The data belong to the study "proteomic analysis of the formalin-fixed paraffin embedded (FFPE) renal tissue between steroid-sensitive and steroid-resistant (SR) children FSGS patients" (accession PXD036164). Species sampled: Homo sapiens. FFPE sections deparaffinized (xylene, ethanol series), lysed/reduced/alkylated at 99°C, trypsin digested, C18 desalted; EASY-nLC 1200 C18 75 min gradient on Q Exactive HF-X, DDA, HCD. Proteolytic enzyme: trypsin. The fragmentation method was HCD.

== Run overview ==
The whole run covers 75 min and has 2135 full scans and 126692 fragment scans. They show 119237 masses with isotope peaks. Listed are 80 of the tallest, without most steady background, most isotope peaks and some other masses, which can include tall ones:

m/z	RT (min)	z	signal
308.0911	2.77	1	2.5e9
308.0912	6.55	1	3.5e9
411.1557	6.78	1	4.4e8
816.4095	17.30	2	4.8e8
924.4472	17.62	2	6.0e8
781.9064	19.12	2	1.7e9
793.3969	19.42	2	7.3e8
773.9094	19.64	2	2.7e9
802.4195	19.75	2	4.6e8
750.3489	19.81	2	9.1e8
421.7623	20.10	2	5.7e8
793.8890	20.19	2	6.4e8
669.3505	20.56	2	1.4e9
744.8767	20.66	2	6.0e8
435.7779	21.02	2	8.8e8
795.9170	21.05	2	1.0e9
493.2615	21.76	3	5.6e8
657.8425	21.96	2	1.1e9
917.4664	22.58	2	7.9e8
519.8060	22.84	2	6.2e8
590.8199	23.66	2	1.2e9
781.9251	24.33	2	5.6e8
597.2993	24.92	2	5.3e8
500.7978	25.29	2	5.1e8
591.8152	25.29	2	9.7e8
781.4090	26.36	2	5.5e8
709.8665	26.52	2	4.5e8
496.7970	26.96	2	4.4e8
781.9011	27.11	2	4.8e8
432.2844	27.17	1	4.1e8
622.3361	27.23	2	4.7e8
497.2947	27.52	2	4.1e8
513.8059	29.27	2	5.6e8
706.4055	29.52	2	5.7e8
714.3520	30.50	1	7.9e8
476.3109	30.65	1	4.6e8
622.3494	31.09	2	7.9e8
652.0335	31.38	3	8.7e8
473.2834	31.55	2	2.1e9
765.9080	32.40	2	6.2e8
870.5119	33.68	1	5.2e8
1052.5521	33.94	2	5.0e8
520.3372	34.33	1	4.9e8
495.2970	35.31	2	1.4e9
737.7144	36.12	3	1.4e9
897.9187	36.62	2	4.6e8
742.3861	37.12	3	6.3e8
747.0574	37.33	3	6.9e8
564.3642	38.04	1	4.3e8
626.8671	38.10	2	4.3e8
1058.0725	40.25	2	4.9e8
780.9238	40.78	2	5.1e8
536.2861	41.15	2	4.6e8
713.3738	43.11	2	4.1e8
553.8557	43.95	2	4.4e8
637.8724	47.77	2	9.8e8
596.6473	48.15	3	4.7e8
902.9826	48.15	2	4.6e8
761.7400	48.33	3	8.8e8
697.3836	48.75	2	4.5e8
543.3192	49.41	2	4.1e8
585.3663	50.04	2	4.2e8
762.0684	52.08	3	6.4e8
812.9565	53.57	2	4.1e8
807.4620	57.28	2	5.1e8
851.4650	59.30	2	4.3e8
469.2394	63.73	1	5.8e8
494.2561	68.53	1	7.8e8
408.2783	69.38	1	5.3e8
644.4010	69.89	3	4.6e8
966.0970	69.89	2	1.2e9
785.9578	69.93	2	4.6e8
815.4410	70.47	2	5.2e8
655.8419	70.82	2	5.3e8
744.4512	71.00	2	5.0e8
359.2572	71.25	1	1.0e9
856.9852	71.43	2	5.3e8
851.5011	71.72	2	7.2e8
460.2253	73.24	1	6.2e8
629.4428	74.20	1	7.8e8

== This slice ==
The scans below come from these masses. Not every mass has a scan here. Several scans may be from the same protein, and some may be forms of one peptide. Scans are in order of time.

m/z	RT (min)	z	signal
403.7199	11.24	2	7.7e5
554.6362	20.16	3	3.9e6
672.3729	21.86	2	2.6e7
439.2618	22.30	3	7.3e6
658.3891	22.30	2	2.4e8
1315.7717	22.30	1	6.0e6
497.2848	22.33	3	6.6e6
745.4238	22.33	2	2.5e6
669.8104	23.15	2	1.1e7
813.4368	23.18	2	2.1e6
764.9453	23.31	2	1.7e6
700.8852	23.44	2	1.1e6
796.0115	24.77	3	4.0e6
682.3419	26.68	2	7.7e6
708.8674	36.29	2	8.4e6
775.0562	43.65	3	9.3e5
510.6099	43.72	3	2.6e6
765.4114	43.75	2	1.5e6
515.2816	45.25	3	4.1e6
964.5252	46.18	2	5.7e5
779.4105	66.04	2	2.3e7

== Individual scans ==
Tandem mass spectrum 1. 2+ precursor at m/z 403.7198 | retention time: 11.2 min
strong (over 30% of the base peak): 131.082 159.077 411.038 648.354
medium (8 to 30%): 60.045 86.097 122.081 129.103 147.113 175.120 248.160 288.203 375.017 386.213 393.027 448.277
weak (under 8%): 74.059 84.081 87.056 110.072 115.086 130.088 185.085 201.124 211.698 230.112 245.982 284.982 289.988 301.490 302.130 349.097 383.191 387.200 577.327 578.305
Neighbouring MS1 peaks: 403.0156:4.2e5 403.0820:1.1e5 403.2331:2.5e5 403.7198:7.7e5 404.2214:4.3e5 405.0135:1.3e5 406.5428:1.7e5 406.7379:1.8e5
Assignment: SAAETVTK (98%)
From: 10 kDa heat shock protein, mitochondrial (HSPE1, P61604)
Annotated peaks: 60.045 a1, 74.059 immonium T, 84.081 immonium K-NH3, 129.103 y1-H2O, 130.088 y1-NH3, 131.082 a2, 147.113 y1, 159.077 b2, 201.124 internal TV, 230.112 b3, 248.160 y2, 448.277 y4, 577.327 y5, 648.354 y6

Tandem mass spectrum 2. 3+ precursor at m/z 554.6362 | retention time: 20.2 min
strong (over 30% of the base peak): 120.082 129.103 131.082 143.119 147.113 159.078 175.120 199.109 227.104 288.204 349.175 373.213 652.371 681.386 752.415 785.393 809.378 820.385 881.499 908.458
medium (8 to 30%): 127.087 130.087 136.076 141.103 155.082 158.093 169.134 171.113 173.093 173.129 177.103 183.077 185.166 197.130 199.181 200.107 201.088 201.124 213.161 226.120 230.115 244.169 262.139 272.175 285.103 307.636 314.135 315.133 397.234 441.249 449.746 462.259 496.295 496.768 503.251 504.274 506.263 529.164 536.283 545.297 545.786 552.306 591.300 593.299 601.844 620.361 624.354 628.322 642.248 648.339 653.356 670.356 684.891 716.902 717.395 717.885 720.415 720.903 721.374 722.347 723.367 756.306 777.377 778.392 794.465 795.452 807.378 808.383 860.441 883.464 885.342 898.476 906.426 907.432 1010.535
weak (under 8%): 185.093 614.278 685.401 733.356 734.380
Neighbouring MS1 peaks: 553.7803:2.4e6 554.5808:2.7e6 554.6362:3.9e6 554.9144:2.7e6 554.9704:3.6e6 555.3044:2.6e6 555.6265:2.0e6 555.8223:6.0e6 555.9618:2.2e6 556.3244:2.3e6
Against scan 1, the neutral mass is about 855.46 Da heavier. The peaks in common include scan 1's b2, b3 and y1.
Assignment: SAAETVTK(me)GGIM(ox)LPEK (80%)
From: 10 kDa heat shock protein, mitochondrial (HSPE1, P61604), if the peptide is right
Annotated peaks: 129.103 y1-H2O, 130.087 y1-NH3, 131.082 a2, 147.113 y1, 159.078 b2, 230.115 b3, 373.213 y3, 449.746 b10-H2O++, 552.306 y10++, 601.844 y11++, 652.371 y12++, 684.891 y13-CH4SO++, 716.902 y13++, 720.415 y14-CH4SO++, 752.415 y14++, 785.393 b8-NH3, 860.441 y8, 898.476 b10-H2O

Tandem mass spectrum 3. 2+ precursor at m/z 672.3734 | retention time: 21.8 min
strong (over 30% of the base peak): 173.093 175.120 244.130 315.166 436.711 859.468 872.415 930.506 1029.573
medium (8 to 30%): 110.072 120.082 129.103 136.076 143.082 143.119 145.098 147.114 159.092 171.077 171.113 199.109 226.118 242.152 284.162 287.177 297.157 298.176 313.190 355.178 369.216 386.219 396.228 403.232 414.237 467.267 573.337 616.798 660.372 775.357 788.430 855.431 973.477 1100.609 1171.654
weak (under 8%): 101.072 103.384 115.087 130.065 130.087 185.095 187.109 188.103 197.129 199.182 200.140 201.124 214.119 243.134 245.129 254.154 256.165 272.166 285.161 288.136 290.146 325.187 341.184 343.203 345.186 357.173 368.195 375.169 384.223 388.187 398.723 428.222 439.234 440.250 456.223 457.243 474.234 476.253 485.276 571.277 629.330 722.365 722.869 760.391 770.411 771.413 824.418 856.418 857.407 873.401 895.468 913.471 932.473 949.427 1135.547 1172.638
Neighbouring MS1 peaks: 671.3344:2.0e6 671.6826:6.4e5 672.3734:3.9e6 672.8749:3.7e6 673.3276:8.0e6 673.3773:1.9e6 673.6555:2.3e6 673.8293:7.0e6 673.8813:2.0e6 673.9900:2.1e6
Assignment: TAAAVAAQSGILDR (99%)
From: Sulfide:quinone oxidoreductase, mitochondrial (SQOR, Q9Y6N5)
Annotated peaks: 101.072 immonium Q, 115.087 internal AA-CO, 143.082 internal AA, 143.119 internal AV-CO, 145.098 a2, 171.113 internal AV, 173.093 b2, 175.120 y1, 214.119 internal AAA, 226.118 b3-H2O, 242.152 internal AAV, 244.130 b3, 290.146 y2, 297.157 b4-H2O, 313.190 internal AAAV, 315.166 b4, 396.228 b5-H2O, 403.232 y3, 414.237 b5, 457.243 y9-NH3++, 467.267 b6-H2O, 485.276 b6, 573.337 y5, 660.372 y6, 770.411 y7-H2O, 771.413 b9, 788.430 y7, 859.468 y8, 913.471 y9-NH3, 930.506 y9, 1029.573 y10, 1100.609 y11, 1171.654 y12

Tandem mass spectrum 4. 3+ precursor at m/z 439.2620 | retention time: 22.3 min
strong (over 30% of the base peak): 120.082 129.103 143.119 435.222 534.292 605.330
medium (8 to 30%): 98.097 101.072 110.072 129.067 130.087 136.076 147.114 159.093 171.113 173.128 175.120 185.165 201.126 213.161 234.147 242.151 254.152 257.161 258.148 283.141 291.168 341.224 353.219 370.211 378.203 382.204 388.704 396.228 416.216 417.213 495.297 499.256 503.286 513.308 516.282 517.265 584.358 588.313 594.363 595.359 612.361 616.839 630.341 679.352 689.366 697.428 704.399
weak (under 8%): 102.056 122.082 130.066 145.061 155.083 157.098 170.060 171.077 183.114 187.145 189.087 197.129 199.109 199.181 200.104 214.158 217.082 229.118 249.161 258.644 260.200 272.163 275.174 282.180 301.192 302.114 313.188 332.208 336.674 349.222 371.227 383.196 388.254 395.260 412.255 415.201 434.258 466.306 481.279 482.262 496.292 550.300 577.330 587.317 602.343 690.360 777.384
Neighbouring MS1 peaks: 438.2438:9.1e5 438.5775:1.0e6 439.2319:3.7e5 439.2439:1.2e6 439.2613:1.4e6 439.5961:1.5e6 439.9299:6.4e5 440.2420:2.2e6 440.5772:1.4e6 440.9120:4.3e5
Assignment: VLQATVVAVGSGSK (99%)
From: 10 kDa heat shock protein, mitochondrial (HSPE1, P61604)
Annotated peaks: 101.072 immonium Q, 129.103 y1-H2O, 130.087 y1-NH3, 147.114 y1, 185.165 a2, 213.161 b2, 234.147 y2, 254.152 internal ATV-H2O, 258.644 y6-H2O++, 272.163 internal ATV, 291.168 y3, 313.188 internal LQA, 341.224 b3, 378.203 y4, 412.255 b4, 417.213 y5-H2O, 435.222 y5, 495.297 b5-H2O, 513.308 b5, 516.282 y6-H2O, 517.265 y6-NH3, 534.292 y6, 587.317 y7-H2O, 588.313 y7-NH3, 594.363 b6-H2O, 595.359 b6-NH3, 605.330 y7, 704.399 y8

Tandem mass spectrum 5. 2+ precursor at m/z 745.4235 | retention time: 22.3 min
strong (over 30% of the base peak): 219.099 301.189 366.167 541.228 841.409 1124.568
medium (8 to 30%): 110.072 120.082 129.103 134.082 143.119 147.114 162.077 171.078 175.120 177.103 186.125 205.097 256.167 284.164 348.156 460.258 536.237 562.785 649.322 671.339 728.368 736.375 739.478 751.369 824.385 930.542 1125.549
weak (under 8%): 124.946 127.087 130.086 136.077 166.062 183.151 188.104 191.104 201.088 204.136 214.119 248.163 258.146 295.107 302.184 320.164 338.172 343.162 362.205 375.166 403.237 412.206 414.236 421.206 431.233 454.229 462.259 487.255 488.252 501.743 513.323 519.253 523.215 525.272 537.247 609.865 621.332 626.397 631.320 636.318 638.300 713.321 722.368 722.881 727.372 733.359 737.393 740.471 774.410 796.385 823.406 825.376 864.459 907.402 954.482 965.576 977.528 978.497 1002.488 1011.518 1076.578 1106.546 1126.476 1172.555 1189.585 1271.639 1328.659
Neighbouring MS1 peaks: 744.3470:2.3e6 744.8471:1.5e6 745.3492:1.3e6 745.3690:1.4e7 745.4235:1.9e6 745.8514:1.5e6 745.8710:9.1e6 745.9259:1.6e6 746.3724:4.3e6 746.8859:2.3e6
Assignment: unknown

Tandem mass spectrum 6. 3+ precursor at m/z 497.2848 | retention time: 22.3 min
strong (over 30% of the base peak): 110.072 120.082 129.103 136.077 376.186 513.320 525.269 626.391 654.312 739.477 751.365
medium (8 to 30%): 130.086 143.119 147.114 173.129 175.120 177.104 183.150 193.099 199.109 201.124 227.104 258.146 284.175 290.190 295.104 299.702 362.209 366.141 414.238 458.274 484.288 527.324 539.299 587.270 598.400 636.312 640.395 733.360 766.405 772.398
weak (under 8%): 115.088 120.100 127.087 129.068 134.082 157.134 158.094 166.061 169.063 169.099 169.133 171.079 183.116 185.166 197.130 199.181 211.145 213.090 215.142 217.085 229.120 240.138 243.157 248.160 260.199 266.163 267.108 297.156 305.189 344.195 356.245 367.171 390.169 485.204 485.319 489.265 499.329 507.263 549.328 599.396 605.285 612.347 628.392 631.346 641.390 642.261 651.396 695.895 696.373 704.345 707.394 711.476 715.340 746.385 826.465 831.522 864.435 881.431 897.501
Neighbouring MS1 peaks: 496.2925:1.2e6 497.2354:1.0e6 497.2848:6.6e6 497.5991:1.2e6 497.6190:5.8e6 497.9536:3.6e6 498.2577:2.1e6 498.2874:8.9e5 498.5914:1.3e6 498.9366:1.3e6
Assignment: no confident match

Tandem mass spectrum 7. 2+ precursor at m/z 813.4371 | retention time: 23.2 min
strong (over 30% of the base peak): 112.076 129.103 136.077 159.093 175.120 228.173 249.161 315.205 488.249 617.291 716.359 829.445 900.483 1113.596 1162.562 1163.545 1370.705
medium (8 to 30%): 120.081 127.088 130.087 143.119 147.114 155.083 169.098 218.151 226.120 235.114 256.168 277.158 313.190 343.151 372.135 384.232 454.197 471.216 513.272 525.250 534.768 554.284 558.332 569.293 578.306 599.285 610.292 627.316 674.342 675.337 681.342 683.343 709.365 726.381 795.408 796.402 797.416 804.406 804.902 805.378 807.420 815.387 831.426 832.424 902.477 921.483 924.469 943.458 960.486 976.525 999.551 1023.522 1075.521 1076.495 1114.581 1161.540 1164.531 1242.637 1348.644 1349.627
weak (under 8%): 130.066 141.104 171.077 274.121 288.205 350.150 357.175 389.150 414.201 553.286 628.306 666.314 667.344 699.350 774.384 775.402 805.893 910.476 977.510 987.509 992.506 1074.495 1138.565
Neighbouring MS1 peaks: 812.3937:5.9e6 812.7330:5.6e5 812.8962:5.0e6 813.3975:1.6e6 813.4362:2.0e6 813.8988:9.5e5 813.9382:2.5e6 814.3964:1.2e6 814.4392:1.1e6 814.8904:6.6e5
Assignment: K(fo)VGAENVAIVEPSER (75%)
From: Sulfide:quinone oxidoreductase, mitochondrial (SQOR, Q9Y6N5), if the peptide is right
Annotated peaks: 129.103 a1, 175.120 y1, 228.173 a2, 256.168 b2, 313.190 b3, 384.232 b4, 414.201 internal AENV, 471.216 y4-NH3, 488.249 y4, 513.272 b5, 599.285 y5-H2O, 610.292 b6-NH3, 617.291 y5, 627.316 b6, 709.365 b7-NH3, 716.359 y6, 726.381 b7, 797.416 b8, 829.445 y7, 900.483 y8, 999.551 y9, 1113.596 y10, 1242.637 y11, 1370.705 y13

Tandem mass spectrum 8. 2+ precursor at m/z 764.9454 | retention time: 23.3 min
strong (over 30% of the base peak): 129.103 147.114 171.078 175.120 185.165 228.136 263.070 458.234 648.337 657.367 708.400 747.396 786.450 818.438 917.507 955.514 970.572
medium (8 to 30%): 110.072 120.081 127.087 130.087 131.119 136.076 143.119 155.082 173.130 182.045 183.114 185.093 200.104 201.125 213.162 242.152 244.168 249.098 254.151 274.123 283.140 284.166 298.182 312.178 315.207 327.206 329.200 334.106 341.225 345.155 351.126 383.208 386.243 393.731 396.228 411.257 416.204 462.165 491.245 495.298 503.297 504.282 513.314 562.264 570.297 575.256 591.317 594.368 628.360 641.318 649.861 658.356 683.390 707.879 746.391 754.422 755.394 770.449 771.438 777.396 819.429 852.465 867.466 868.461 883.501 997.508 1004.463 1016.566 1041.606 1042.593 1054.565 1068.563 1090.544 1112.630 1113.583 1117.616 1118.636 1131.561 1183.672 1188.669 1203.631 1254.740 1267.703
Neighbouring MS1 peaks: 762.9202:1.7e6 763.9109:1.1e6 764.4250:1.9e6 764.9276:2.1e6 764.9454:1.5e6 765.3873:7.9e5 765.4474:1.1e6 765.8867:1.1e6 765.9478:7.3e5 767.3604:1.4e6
Compared with scan 4, the neutral mass is about 213.11 Da heavier. The peaks in common include scan 4's b2, b3, b5 and y1. Moved by the same mass: that scan's y3 to 504.282 (y5 here), y4 to 591.317 (y6 here), y5 to 648.337 (y7 here), y6 to 747.396 (y8 here), y7 to 818.438 (y9 here).
Assignment: VLQATVVAVGSGSK(fo)GK (90%)
From: 10 kDa heat shock protein, mitochondrial (HSPE1, P61604)
Annotated peaks: 129.103 y1-H2O, 130.087 y1-NH3, 147.114 y1, 185.165 a2, 213.162 b2, 228.136 internal AVG, 327.206 internal VAVG, 341.225 b3, 495.298 b5-H2O, 504.282 y5, 513.314 b5, 591.317 y6, 594.368 b6-H2O, 648.337 y7, 649.861 y14-H2O++, 683.390 b15-NH3++, 747.396 y8, 818.438 y9, 917.507 y10, 1016.566 y11, 1117.616 y12, 1188.669 y13

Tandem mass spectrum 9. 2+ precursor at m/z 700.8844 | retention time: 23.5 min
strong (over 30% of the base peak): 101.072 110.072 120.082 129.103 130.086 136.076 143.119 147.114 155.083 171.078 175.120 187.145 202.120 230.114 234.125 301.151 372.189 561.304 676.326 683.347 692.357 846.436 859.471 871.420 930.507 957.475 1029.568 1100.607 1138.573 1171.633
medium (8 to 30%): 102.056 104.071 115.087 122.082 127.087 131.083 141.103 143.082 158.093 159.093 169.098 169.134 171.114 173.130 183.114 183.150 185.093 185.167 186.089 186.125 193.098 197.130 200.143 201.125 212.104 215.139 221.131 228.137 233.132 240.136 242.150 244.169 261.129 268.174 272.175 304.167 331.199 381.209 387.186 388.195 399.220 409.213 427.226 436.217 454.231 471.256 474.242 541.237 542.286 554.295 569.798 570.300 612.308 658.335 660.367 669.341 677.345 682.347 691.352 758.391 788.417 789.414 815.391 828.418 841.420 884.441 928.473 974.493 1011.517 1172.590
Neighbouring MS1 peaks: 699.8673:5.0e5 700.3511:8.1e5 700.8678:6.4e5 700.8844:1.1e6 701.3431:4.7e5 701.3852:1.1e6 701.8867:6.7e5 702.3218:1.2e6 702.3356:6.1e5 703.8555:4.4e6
Against scan 3, this peptide measures about 57.02 Da heavier. The peaks in common include scan 3's y1, y6, y7, y8, y9, y10, y11 and y12. Moved by the same mass: scan 3's b2 to 230.114, b3 to 301.151, b4 to 372.189, b5 to 471.256, b6 to 542.286.
Assignment: (cam)-TAAAVAAQSGILDR (70%)
From: Sulfide:quinone oxidoreductase, mitochondrial (SQOR, Q9Y6N5), if the peptide is right
Annotated peaks: 101.072 immonium Q, 131.083 a1, 158.093 y1-NH3, 175.120 y1, 202.120 a2, 212.104 b2-H2O, 230.114 b2, 242.150 internal AAV, 301.151 b3, 372.189 b4, 471.256 b5, 542.286 b6, 660.367 y6, 692.357 parent-NH3++, 788.417 y7, 828.418 b9, 859.471 y8, 930.507 y9, 1029.568 y10, 1100.607 y11, 1171.633 y12

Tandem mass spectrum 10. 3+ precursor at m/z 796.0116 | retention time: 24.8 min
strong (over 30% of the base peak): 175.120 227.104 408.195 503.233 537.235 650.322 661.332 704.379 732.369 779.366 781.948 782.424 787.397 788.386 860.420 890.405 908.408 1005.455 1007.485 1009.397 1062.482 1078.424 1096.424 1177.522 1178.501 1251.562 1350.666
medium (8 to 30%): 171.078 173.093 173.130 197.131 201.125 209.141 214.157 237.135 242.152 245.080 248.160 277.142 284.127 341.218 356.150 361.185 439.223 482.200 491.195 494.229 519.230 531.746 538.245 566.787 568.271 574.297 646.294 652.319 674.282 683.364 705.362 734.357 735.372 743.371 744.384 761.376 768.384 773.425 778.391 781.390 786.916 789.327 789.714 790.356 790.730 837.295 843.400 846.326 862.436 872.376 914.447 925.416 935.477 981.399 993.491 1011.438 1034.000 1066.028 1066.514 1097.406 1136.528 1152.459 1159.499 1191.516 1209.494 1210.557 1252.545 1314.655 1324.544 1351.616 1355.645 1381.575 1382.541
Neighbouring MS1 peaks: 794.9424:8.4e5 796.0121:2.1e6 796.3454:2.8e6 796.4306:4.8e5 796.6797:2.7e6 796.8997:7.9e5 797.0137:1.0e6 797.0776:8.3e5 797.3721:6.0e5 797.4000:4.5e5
Assignment: ATFGC(cam)HDGYSLDGPEEIEC(cam)TK (99%)
From: Beta-2-glycoprotein 1 (APOH, P02749)
Annotated peaks: 173.093 b2, 248.160 y2, 284.127 internal GPE, 356.150 internal PEE, 408.195 y3, 494.229 y8-H2O++, 503.233 y8++, 519.230 y4-H2O, 531.746 y9++, 537.235 y4, 650.322 y5, 674.282 b6, 779.366 y6, 790.356 y14-H2O++, 846.326 b8, 890.405 y7-H2O, 908.408 y7, 925.416 y16++, 981.399 a9, 1005.455 y8, 1009.397 b9, 1062.482 y9, 1078.424 b10-H2O, 1096.424 b10, 1159.499 y10-H2O, 1177.522 y10, 1191.516 b11-H2O, 1209.494 b11, 1324.544 b12, 1381.575 b13

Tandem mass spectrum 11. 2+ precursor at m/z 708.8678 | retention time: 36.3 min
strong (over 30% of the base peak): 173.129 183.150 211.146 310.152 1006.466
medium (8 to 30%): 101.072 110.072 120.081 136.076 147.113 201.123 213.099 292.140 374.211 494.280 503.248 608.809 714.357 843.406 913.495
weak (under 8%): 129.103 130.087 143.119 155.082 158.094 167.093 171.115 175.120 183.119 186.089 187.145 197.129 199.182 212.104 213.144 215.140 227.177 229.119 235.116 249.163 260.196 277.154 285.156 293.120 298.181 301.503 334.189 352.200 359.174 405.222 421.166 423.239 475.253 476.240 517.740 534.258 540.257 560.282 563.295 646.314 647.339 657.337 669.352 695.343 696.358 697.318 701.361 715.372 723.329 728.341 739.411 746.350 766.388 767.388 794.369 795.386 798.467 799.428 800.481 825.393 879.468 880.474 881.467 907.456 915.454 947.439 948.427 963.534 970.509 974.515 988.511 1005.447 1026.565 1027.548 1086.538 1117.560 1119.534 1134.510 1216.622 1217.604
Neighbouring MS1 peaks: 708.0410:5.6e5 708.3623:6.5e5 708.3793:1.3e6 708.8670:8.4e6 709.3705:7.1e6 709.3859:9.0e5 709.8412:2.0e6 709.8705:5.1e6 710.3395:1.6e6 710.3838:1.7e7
Assignment: unassigned

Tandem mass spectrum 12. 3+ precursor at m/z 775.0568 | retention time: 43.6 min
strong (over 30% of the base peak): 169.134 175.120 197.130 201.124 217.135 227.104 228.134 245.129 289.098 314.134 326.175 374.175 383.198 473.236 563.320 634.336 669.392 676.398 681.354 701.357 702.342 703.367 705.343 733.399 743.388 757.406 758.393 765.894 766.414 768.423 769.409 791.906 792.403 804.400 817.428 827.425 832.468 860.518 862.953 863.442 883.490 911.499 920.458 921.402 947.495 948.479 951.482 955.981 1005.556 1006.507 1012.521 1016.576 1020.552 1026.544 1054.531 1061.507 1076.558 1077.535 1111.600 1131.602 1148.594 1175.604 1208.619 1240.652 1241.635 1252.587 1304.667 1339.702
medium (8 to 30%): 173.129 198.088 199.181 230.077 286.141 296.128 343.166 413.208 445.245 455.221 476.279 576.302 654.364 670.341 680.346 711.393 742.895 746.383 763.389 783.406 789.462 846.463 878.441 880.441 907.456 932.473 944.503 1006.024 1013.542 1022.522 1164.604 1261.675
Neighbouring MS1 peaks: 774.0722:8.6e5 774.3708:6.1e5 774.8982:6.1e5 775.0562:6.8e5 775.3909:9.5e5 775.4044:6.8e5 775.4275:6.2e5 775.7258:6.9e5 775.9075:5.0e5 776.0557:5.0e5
Assignment: (fo)-TSPVADAAGWVDVDKETLQHR (75%)
From: Sulfide:quinone oxidoreductase, mitochondrial (SQOR, Q9Y6N5), if the peptide is right
Annotated peaks: 175.120 y1, 286.141 a3, 296.128 b3-H2O, 314.134 b3, 383.198 y6-H2O++, 413.208 b4, 654.364 y5, 670.341 y11++, 763.389 y12++, 783.406 y6, 791.906 y13++, 792.403 y13++ iso1, 827.425 y14++, 862.953 y15++, 911.499 y7, 920.458 y16++, 955.981 y17++, 1026.544 y8, 1240.652 y10, 1339.702 y11

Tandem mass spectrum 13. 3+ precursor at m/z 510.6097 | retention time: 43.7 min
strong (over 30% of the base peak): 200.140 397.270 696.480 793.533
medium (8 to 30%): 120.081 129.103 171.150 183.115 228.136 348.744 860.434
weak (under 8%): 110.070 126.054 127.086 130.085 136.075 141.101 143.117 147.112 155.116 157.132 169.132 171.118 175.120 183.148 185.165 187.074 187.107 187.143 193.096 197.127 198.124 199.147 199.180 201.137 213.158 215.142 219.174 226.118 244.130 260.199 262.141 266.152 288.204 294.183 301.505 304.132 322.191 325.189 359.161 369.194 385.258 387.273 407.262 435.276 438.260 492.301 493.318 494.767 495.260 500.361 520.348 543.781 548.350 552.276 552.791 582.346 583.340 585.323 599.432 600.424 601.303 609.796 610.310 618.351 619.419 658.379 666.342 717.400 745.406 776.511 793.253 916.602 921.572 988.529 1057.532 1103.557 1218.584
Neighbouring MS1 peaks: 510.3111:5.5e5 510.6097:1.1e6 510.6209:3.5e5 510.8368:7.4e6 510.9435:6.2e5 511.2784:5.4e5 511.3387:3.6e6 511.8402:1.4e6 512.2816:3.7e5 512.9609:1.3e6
Assignment: VVLDDKDYFLFR (90%)
From: 10 kDa heat shock protein, mitochondrial (HSPE1, P61604)
Annotated peaks: 120.081 immonium F, 136.075 immonium Y, 171.150 a2, 175.120 y1, 199.147 b2, 322.191 y2, 435.276 y3, 494.767 y7++, 552.276 y8++, 582.346 y4, 609.796 y9++, 666.342 y10++, 745.406 y5, 860.434 y6, 988.529 y7, 1103.557 y8, 1218.584 y9
Probably co-isolated: NLPPVLLVR/2 at m/z 510.84, with 228.136 b2, 325.189 b3, 387.273 y3, 500.361 y4, 696.480 y6, 793.533 y7

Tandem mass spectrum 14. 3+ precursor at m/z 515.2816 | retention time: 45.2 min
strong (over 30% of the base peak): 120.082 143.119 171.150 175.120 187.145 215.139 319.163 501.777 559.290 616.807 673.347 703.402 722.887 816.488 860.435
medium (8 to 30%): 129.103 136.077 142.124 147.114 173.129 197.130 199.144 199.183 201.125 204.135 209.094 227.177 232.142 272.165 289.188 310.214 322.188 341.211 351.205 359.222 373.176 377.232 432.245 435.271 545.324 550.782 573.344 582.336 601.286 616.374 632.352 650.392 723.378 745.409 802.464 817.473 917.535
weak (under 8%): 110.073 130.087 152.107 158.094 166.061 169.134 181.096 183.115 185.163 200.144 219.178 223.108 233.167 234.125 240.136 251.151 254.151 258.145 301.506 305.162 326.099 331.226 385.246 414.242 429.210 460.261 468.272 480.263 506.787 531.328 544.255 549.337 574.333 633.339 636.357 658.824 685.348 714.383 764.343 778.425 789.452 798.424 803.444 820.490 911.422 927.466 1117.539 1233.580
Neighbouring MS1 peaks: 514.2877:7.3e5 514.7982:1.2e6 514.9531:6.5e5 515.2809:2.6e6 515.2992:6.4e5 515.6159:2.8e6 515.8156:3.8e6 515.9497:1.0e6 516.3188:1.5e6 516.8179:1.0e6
Against scan 13, this peptide measures about 14.02 Da heavier. The peaks in common include that scan's b2, y1, y2, y3, y4, y5 and y6. Moved by the same mass, divided by the ion's charge: scan 13's y7++ to 501.777, y8++ to 559.290, y9++ to 616.807, y10++ to 673.347.
Assignment: VVLDDK(me)DYFLFR (85%)
From: 10 kDa heat shock protein, mitochondrial (HSPE1, P61604)
Annotated peaks: 120.082 immonium F, 136.077 immonium Y, 158.094 y1-NH3, 171.150 a2, 175.120 y1, 199.144 b2, 305.162 y2-NH3, 322.188 y2, 373.176 internal DDK(me), 435.271 y3, 501.777 y7++, 550.782 y8-NH3++, 559.290 y8++, 582.336 y4, 616.807 y9++, 673.347 y10++, 685.348 b11++, 722.887 y11++, 745.409 y5, 860.435 y6

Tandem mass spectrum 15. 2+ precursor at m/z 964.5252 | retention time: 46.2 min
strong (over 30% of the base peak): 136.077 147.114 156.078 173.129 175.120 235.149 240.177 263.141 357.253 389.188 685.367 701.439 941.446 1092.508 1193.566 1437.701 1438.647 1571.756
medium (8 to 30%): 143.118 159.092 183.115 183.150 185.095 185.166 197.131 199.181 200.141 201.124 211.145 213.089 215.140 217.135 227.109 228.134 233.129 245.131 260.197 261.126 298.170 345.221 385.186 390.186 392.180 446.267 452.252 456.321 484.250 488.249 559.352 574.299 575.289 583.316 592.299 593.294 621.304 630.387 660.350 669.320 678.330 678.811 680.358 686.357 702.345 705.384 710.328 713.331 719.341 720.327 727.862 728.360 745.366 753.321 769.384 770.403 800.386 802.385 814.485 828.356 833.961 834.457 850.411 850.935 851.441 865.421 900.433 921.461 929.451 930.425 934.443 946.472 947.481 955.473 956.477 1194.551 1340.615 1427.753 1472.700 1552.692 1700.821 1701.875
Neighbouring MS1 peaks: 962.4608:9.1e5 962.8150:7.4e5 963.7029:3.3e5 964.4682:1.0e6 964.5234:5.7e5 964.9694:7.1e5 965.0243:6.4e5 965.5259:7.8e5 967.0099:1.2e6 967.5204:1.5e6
Assignment: TC(cam)PK(me)PDDLPFSTVVPLK (65%); alternatively TC(cam)PKPD(me)DLPFSTVVPLK (20%)
From: Beta-2-glycoprotein 1 (APOH, P02749)
Annotated peaks, taking the likeliest candidate: 147.114 y1, 260.197 y2, 357.253 y3, 456.321 y4, 593.294 b10++, 678.330 b12-H2O++, 678.811 b12-NH3++, 705.384 y13-H2O++, 713.331 b6, 727.862 b13-H2O++, 728.360 b13-H2O++ iso1, 828.356 b7, 833.961 y15++, 834.457 y15++ iso1, 941.446 b8, 1427.753 y13, 1472.700 b13, 1571.756 b14

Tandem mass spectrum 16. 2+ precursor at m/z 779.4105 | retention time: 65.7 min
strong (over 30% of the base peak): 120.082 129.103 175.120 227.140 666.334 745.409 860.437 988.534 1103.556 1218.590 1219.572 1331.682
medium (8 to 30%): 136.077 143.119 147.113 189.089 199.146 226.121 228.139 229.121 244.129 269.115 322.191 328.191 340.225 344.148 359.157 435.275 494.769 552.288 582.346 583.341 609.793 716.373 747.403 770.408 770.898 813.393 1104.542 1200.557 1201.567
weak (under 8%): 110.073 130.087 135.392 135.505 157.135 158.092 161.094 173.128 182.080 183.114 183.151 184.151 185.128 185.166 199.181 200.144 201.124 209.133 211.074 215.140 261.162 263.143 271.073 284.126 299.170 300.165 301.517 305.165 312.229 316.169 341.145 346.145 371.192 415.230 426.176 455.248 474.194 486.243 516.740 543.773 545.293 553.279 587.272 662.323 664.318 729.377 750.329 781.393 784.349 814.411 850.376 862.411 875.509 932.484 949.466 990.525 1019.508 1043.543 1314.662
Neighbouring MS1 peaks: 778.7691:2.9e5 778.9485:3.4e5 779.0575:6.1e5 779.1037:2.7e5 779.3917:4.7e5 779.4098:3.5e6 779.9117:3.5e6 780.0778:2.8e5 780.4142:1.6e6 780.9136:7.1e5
Compared with scan 13, this peptide measures about 28.00 Da heavier. The peaks in common include that scan's y6, y7, y7++, y8, y8++, y9, y9++ and y10++. Moved by the same mass: scan 13's b2 to 227.140.
Assignment: (fo)-VVLDDKDYFLFR (85%)
From: 10 kDa heat shock protein, mitochondrial (HSPE1, P61604)
Annotated peaks: 120.082 immonium F, 136.077 immonium Y, 158.092 y1-NH3, 175.120 y1, 199.146 a2, 201.124 internal LD-CO, 209.133 b2-H2O, 227.140 b2, 229.121 internal LD, 244.129 internal DK, 261.162 internal FL, 305.165 y2-NH3, 312.229 a3, 322.191 y2, 328.191 internal VLD, 340.225 b3, 344.148 internal LDD, 359.157 internal DDK, 435.275 y3, 455.248 b4, 494.769 y7++, 543.773 y8-NH3++, 552.288 y8++, 582.346 y4, 609.793 y9++, 666.334 y10++, 745.409 y5, 770.408 parent-H2O++, 770.898 parent-NH3++, 813.393 b7, 860.437 y6, 988.534 y7, 1103.556 y8, 1200.557 y9-H2O, 1201.567 y9-NH3, 1218.590 y9, 1314.662 y10-NH3, 1331.682 y10

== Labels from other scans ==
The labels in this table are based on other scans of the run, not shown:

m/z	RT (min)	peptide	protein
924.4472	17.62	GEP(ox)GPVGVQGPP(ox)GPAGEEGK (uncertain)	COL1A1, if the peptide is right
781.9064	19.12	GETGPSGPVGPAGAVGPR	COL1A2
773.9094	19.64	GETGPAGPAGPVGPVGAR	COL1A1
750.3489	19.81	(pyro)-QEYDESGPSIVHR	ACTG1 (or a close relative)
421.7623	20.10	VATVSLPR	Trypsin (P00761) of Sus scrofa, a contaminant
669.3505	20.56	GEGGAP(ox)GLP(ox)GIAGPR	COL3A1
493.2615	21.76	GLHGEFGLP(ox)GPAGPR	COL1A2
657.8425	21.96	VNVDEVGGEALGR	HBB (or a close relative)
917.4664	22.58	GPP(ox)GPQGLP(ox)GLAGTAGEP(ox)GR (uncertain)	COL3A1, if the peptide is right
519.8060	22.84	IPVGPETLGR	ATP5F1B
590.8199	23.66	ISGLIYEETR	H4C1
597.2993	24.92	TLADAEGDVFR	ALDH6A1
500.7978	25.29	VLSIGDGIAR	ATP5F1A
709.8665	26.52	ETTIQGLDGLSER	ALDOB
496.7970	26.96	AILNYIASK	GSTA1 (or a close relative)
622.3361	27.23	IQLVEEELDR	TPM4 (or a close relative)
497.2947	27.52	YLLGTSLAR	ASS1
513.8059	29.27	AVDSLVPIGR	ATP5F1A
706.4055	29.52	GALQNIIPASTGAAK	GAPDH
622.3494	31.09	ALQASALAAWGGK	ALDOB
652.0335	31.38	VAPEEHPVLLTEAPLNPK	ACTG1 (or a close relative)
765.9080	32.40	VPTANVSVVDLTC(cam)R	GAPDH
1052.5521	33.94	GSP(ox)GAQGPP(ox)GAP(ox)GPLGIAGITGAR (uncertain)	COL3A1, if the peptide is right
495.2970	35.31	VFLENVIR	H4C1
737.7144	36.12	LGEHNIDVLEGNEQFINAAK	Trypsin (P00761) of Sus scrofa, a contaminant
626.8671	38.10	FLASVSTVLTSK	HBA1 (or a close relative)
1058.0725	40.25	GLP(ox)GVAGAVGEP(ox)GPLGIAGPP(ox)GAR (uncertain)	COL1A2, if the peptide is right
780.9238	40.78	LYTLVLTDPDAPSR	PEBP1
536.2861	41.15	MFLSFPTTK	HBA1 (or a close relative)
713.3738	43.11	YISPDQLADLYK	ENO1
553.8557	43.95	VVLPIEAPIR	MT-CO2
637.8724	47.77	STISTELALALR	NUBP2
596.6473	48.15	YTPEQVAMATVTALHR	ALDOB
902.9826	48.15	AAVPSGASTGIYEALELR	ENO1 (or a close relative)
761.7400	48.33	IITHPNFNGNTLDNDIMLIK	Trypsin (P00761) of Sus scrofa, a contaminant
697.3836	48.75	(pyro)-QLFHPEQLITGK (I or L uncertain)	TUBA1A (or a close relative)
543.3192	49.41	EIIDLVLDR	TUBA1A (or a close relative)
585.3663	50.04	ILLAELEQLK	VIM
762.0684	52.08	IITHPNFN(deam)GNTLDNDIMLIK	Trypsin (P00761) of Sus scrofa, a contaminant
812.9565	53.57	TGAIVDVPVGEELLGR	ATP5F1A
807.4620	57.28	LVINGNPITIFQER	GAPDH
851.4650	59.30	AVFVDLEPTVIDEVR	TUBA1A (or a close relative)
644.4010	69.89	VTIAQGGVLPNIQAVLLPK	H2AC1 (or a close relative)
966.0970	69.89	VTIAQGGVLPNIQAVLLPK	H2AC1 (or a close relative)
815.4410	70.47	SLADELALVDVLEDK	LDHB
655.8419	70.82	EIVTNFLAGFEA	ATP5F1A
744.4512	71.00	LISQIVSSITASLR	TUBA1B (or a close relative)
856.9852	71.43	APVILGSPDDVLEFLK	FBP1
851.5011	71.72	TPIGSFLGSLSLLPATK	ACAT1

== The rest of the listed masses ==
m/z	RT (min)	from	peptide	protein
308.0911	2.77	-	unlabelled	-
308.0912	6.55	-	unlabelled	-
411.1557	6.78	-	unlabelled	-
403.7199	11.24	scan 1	SAAETVTK	HSPE1
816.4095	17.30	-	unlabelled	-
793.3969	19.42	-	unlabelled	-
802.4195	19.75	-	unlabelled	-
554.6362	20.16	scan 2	SAAETVTK(me)GGIM(ox)LPEK (uncertain)	HSPE1, if the peptide is right
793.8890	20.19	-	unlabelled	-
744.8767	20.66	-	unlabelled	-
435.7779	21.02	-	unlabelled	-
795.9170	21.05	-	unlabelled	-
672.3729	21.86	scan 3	TAAAVAAQSGILDR	SQOR
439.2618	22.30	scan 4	VLQATVVAVGSGSK	HSPE1
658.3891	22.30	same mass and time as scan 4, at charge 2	VLQATVVAVGSGSK	HSPE1
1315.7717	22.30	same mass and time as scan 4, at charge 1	VLQATVVAVGSGSK	HSPE1
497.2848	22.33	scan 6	unlabelled	-
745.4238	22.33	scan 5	unlabelled	-
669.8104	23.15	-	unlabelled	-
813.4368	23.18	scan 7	K(fo)VGAENVAIVEPSER (uncertain)	SQOR, if the peptide is right
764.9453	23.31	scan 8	VLQATVVAVGSGSK(fo)GK	HSPE1
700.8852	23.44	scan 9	(cam)-TAAAVAAQSGILDR (uncertain)	SQOR, if the peptide is right
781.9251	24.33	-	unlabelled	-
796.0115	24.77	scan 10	ATFGC(cam)HDGYSLDGPEEIEC(cam)TK	APOH
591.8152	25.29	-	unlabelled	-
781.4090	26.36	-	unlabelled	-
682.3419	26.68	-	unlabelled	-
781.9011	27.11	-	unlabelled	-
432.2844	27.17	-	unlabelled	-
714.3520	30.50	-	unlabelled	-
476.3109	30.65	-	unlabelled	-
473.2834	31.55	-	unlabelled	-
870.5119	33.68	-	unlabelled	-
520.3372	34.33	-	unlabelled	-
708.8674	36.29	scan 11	unlabelled	-
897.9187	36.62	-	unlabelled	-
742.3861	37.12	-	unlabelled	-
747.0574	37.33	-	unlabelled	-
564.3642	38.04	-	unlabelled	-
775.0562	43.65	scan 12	(fo)-TSPVADAAGWVDVDKETLQHR (uncertain)	SQOR, if the peptide is right
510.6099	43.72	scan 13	VVLDDKDYFLFR	HSPE1
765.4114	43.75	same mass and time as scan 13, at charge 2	VVLDDKDYFLFR	HSPE1
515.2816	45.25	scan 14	VVLDDK(me)DYFLFR	HSPE1
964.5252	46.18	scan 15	TC(cam)PK(me)PDDLPFSTVVPLK (site uncertain)	APOH
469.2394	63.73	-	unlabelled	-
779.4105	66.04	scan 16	(fo)-VVLDDKDYFLFR	HSPE1
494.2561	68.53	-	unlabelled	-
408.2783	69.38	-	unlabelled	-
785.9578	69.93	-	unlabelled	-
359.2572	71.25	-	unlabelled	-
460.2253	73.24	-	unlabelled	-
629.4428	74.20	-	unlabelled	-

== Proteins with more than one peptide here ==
- Scans 1, 4, 8, 13, 14 and 16: 4 peptides of 10 kDa heat shock protein, mitochondrial (HSPE1, P61604). These scans cover residues 21-28, 41-56 and 81-92 of its 102 residues. Scan 2 may belong here too.
- Scans 10 and 15: 2 peptides of Beta-2-glycoprotein 1 (APOH, P02749). These scans cover residues 22-38 and 230-250 of its 345 residues.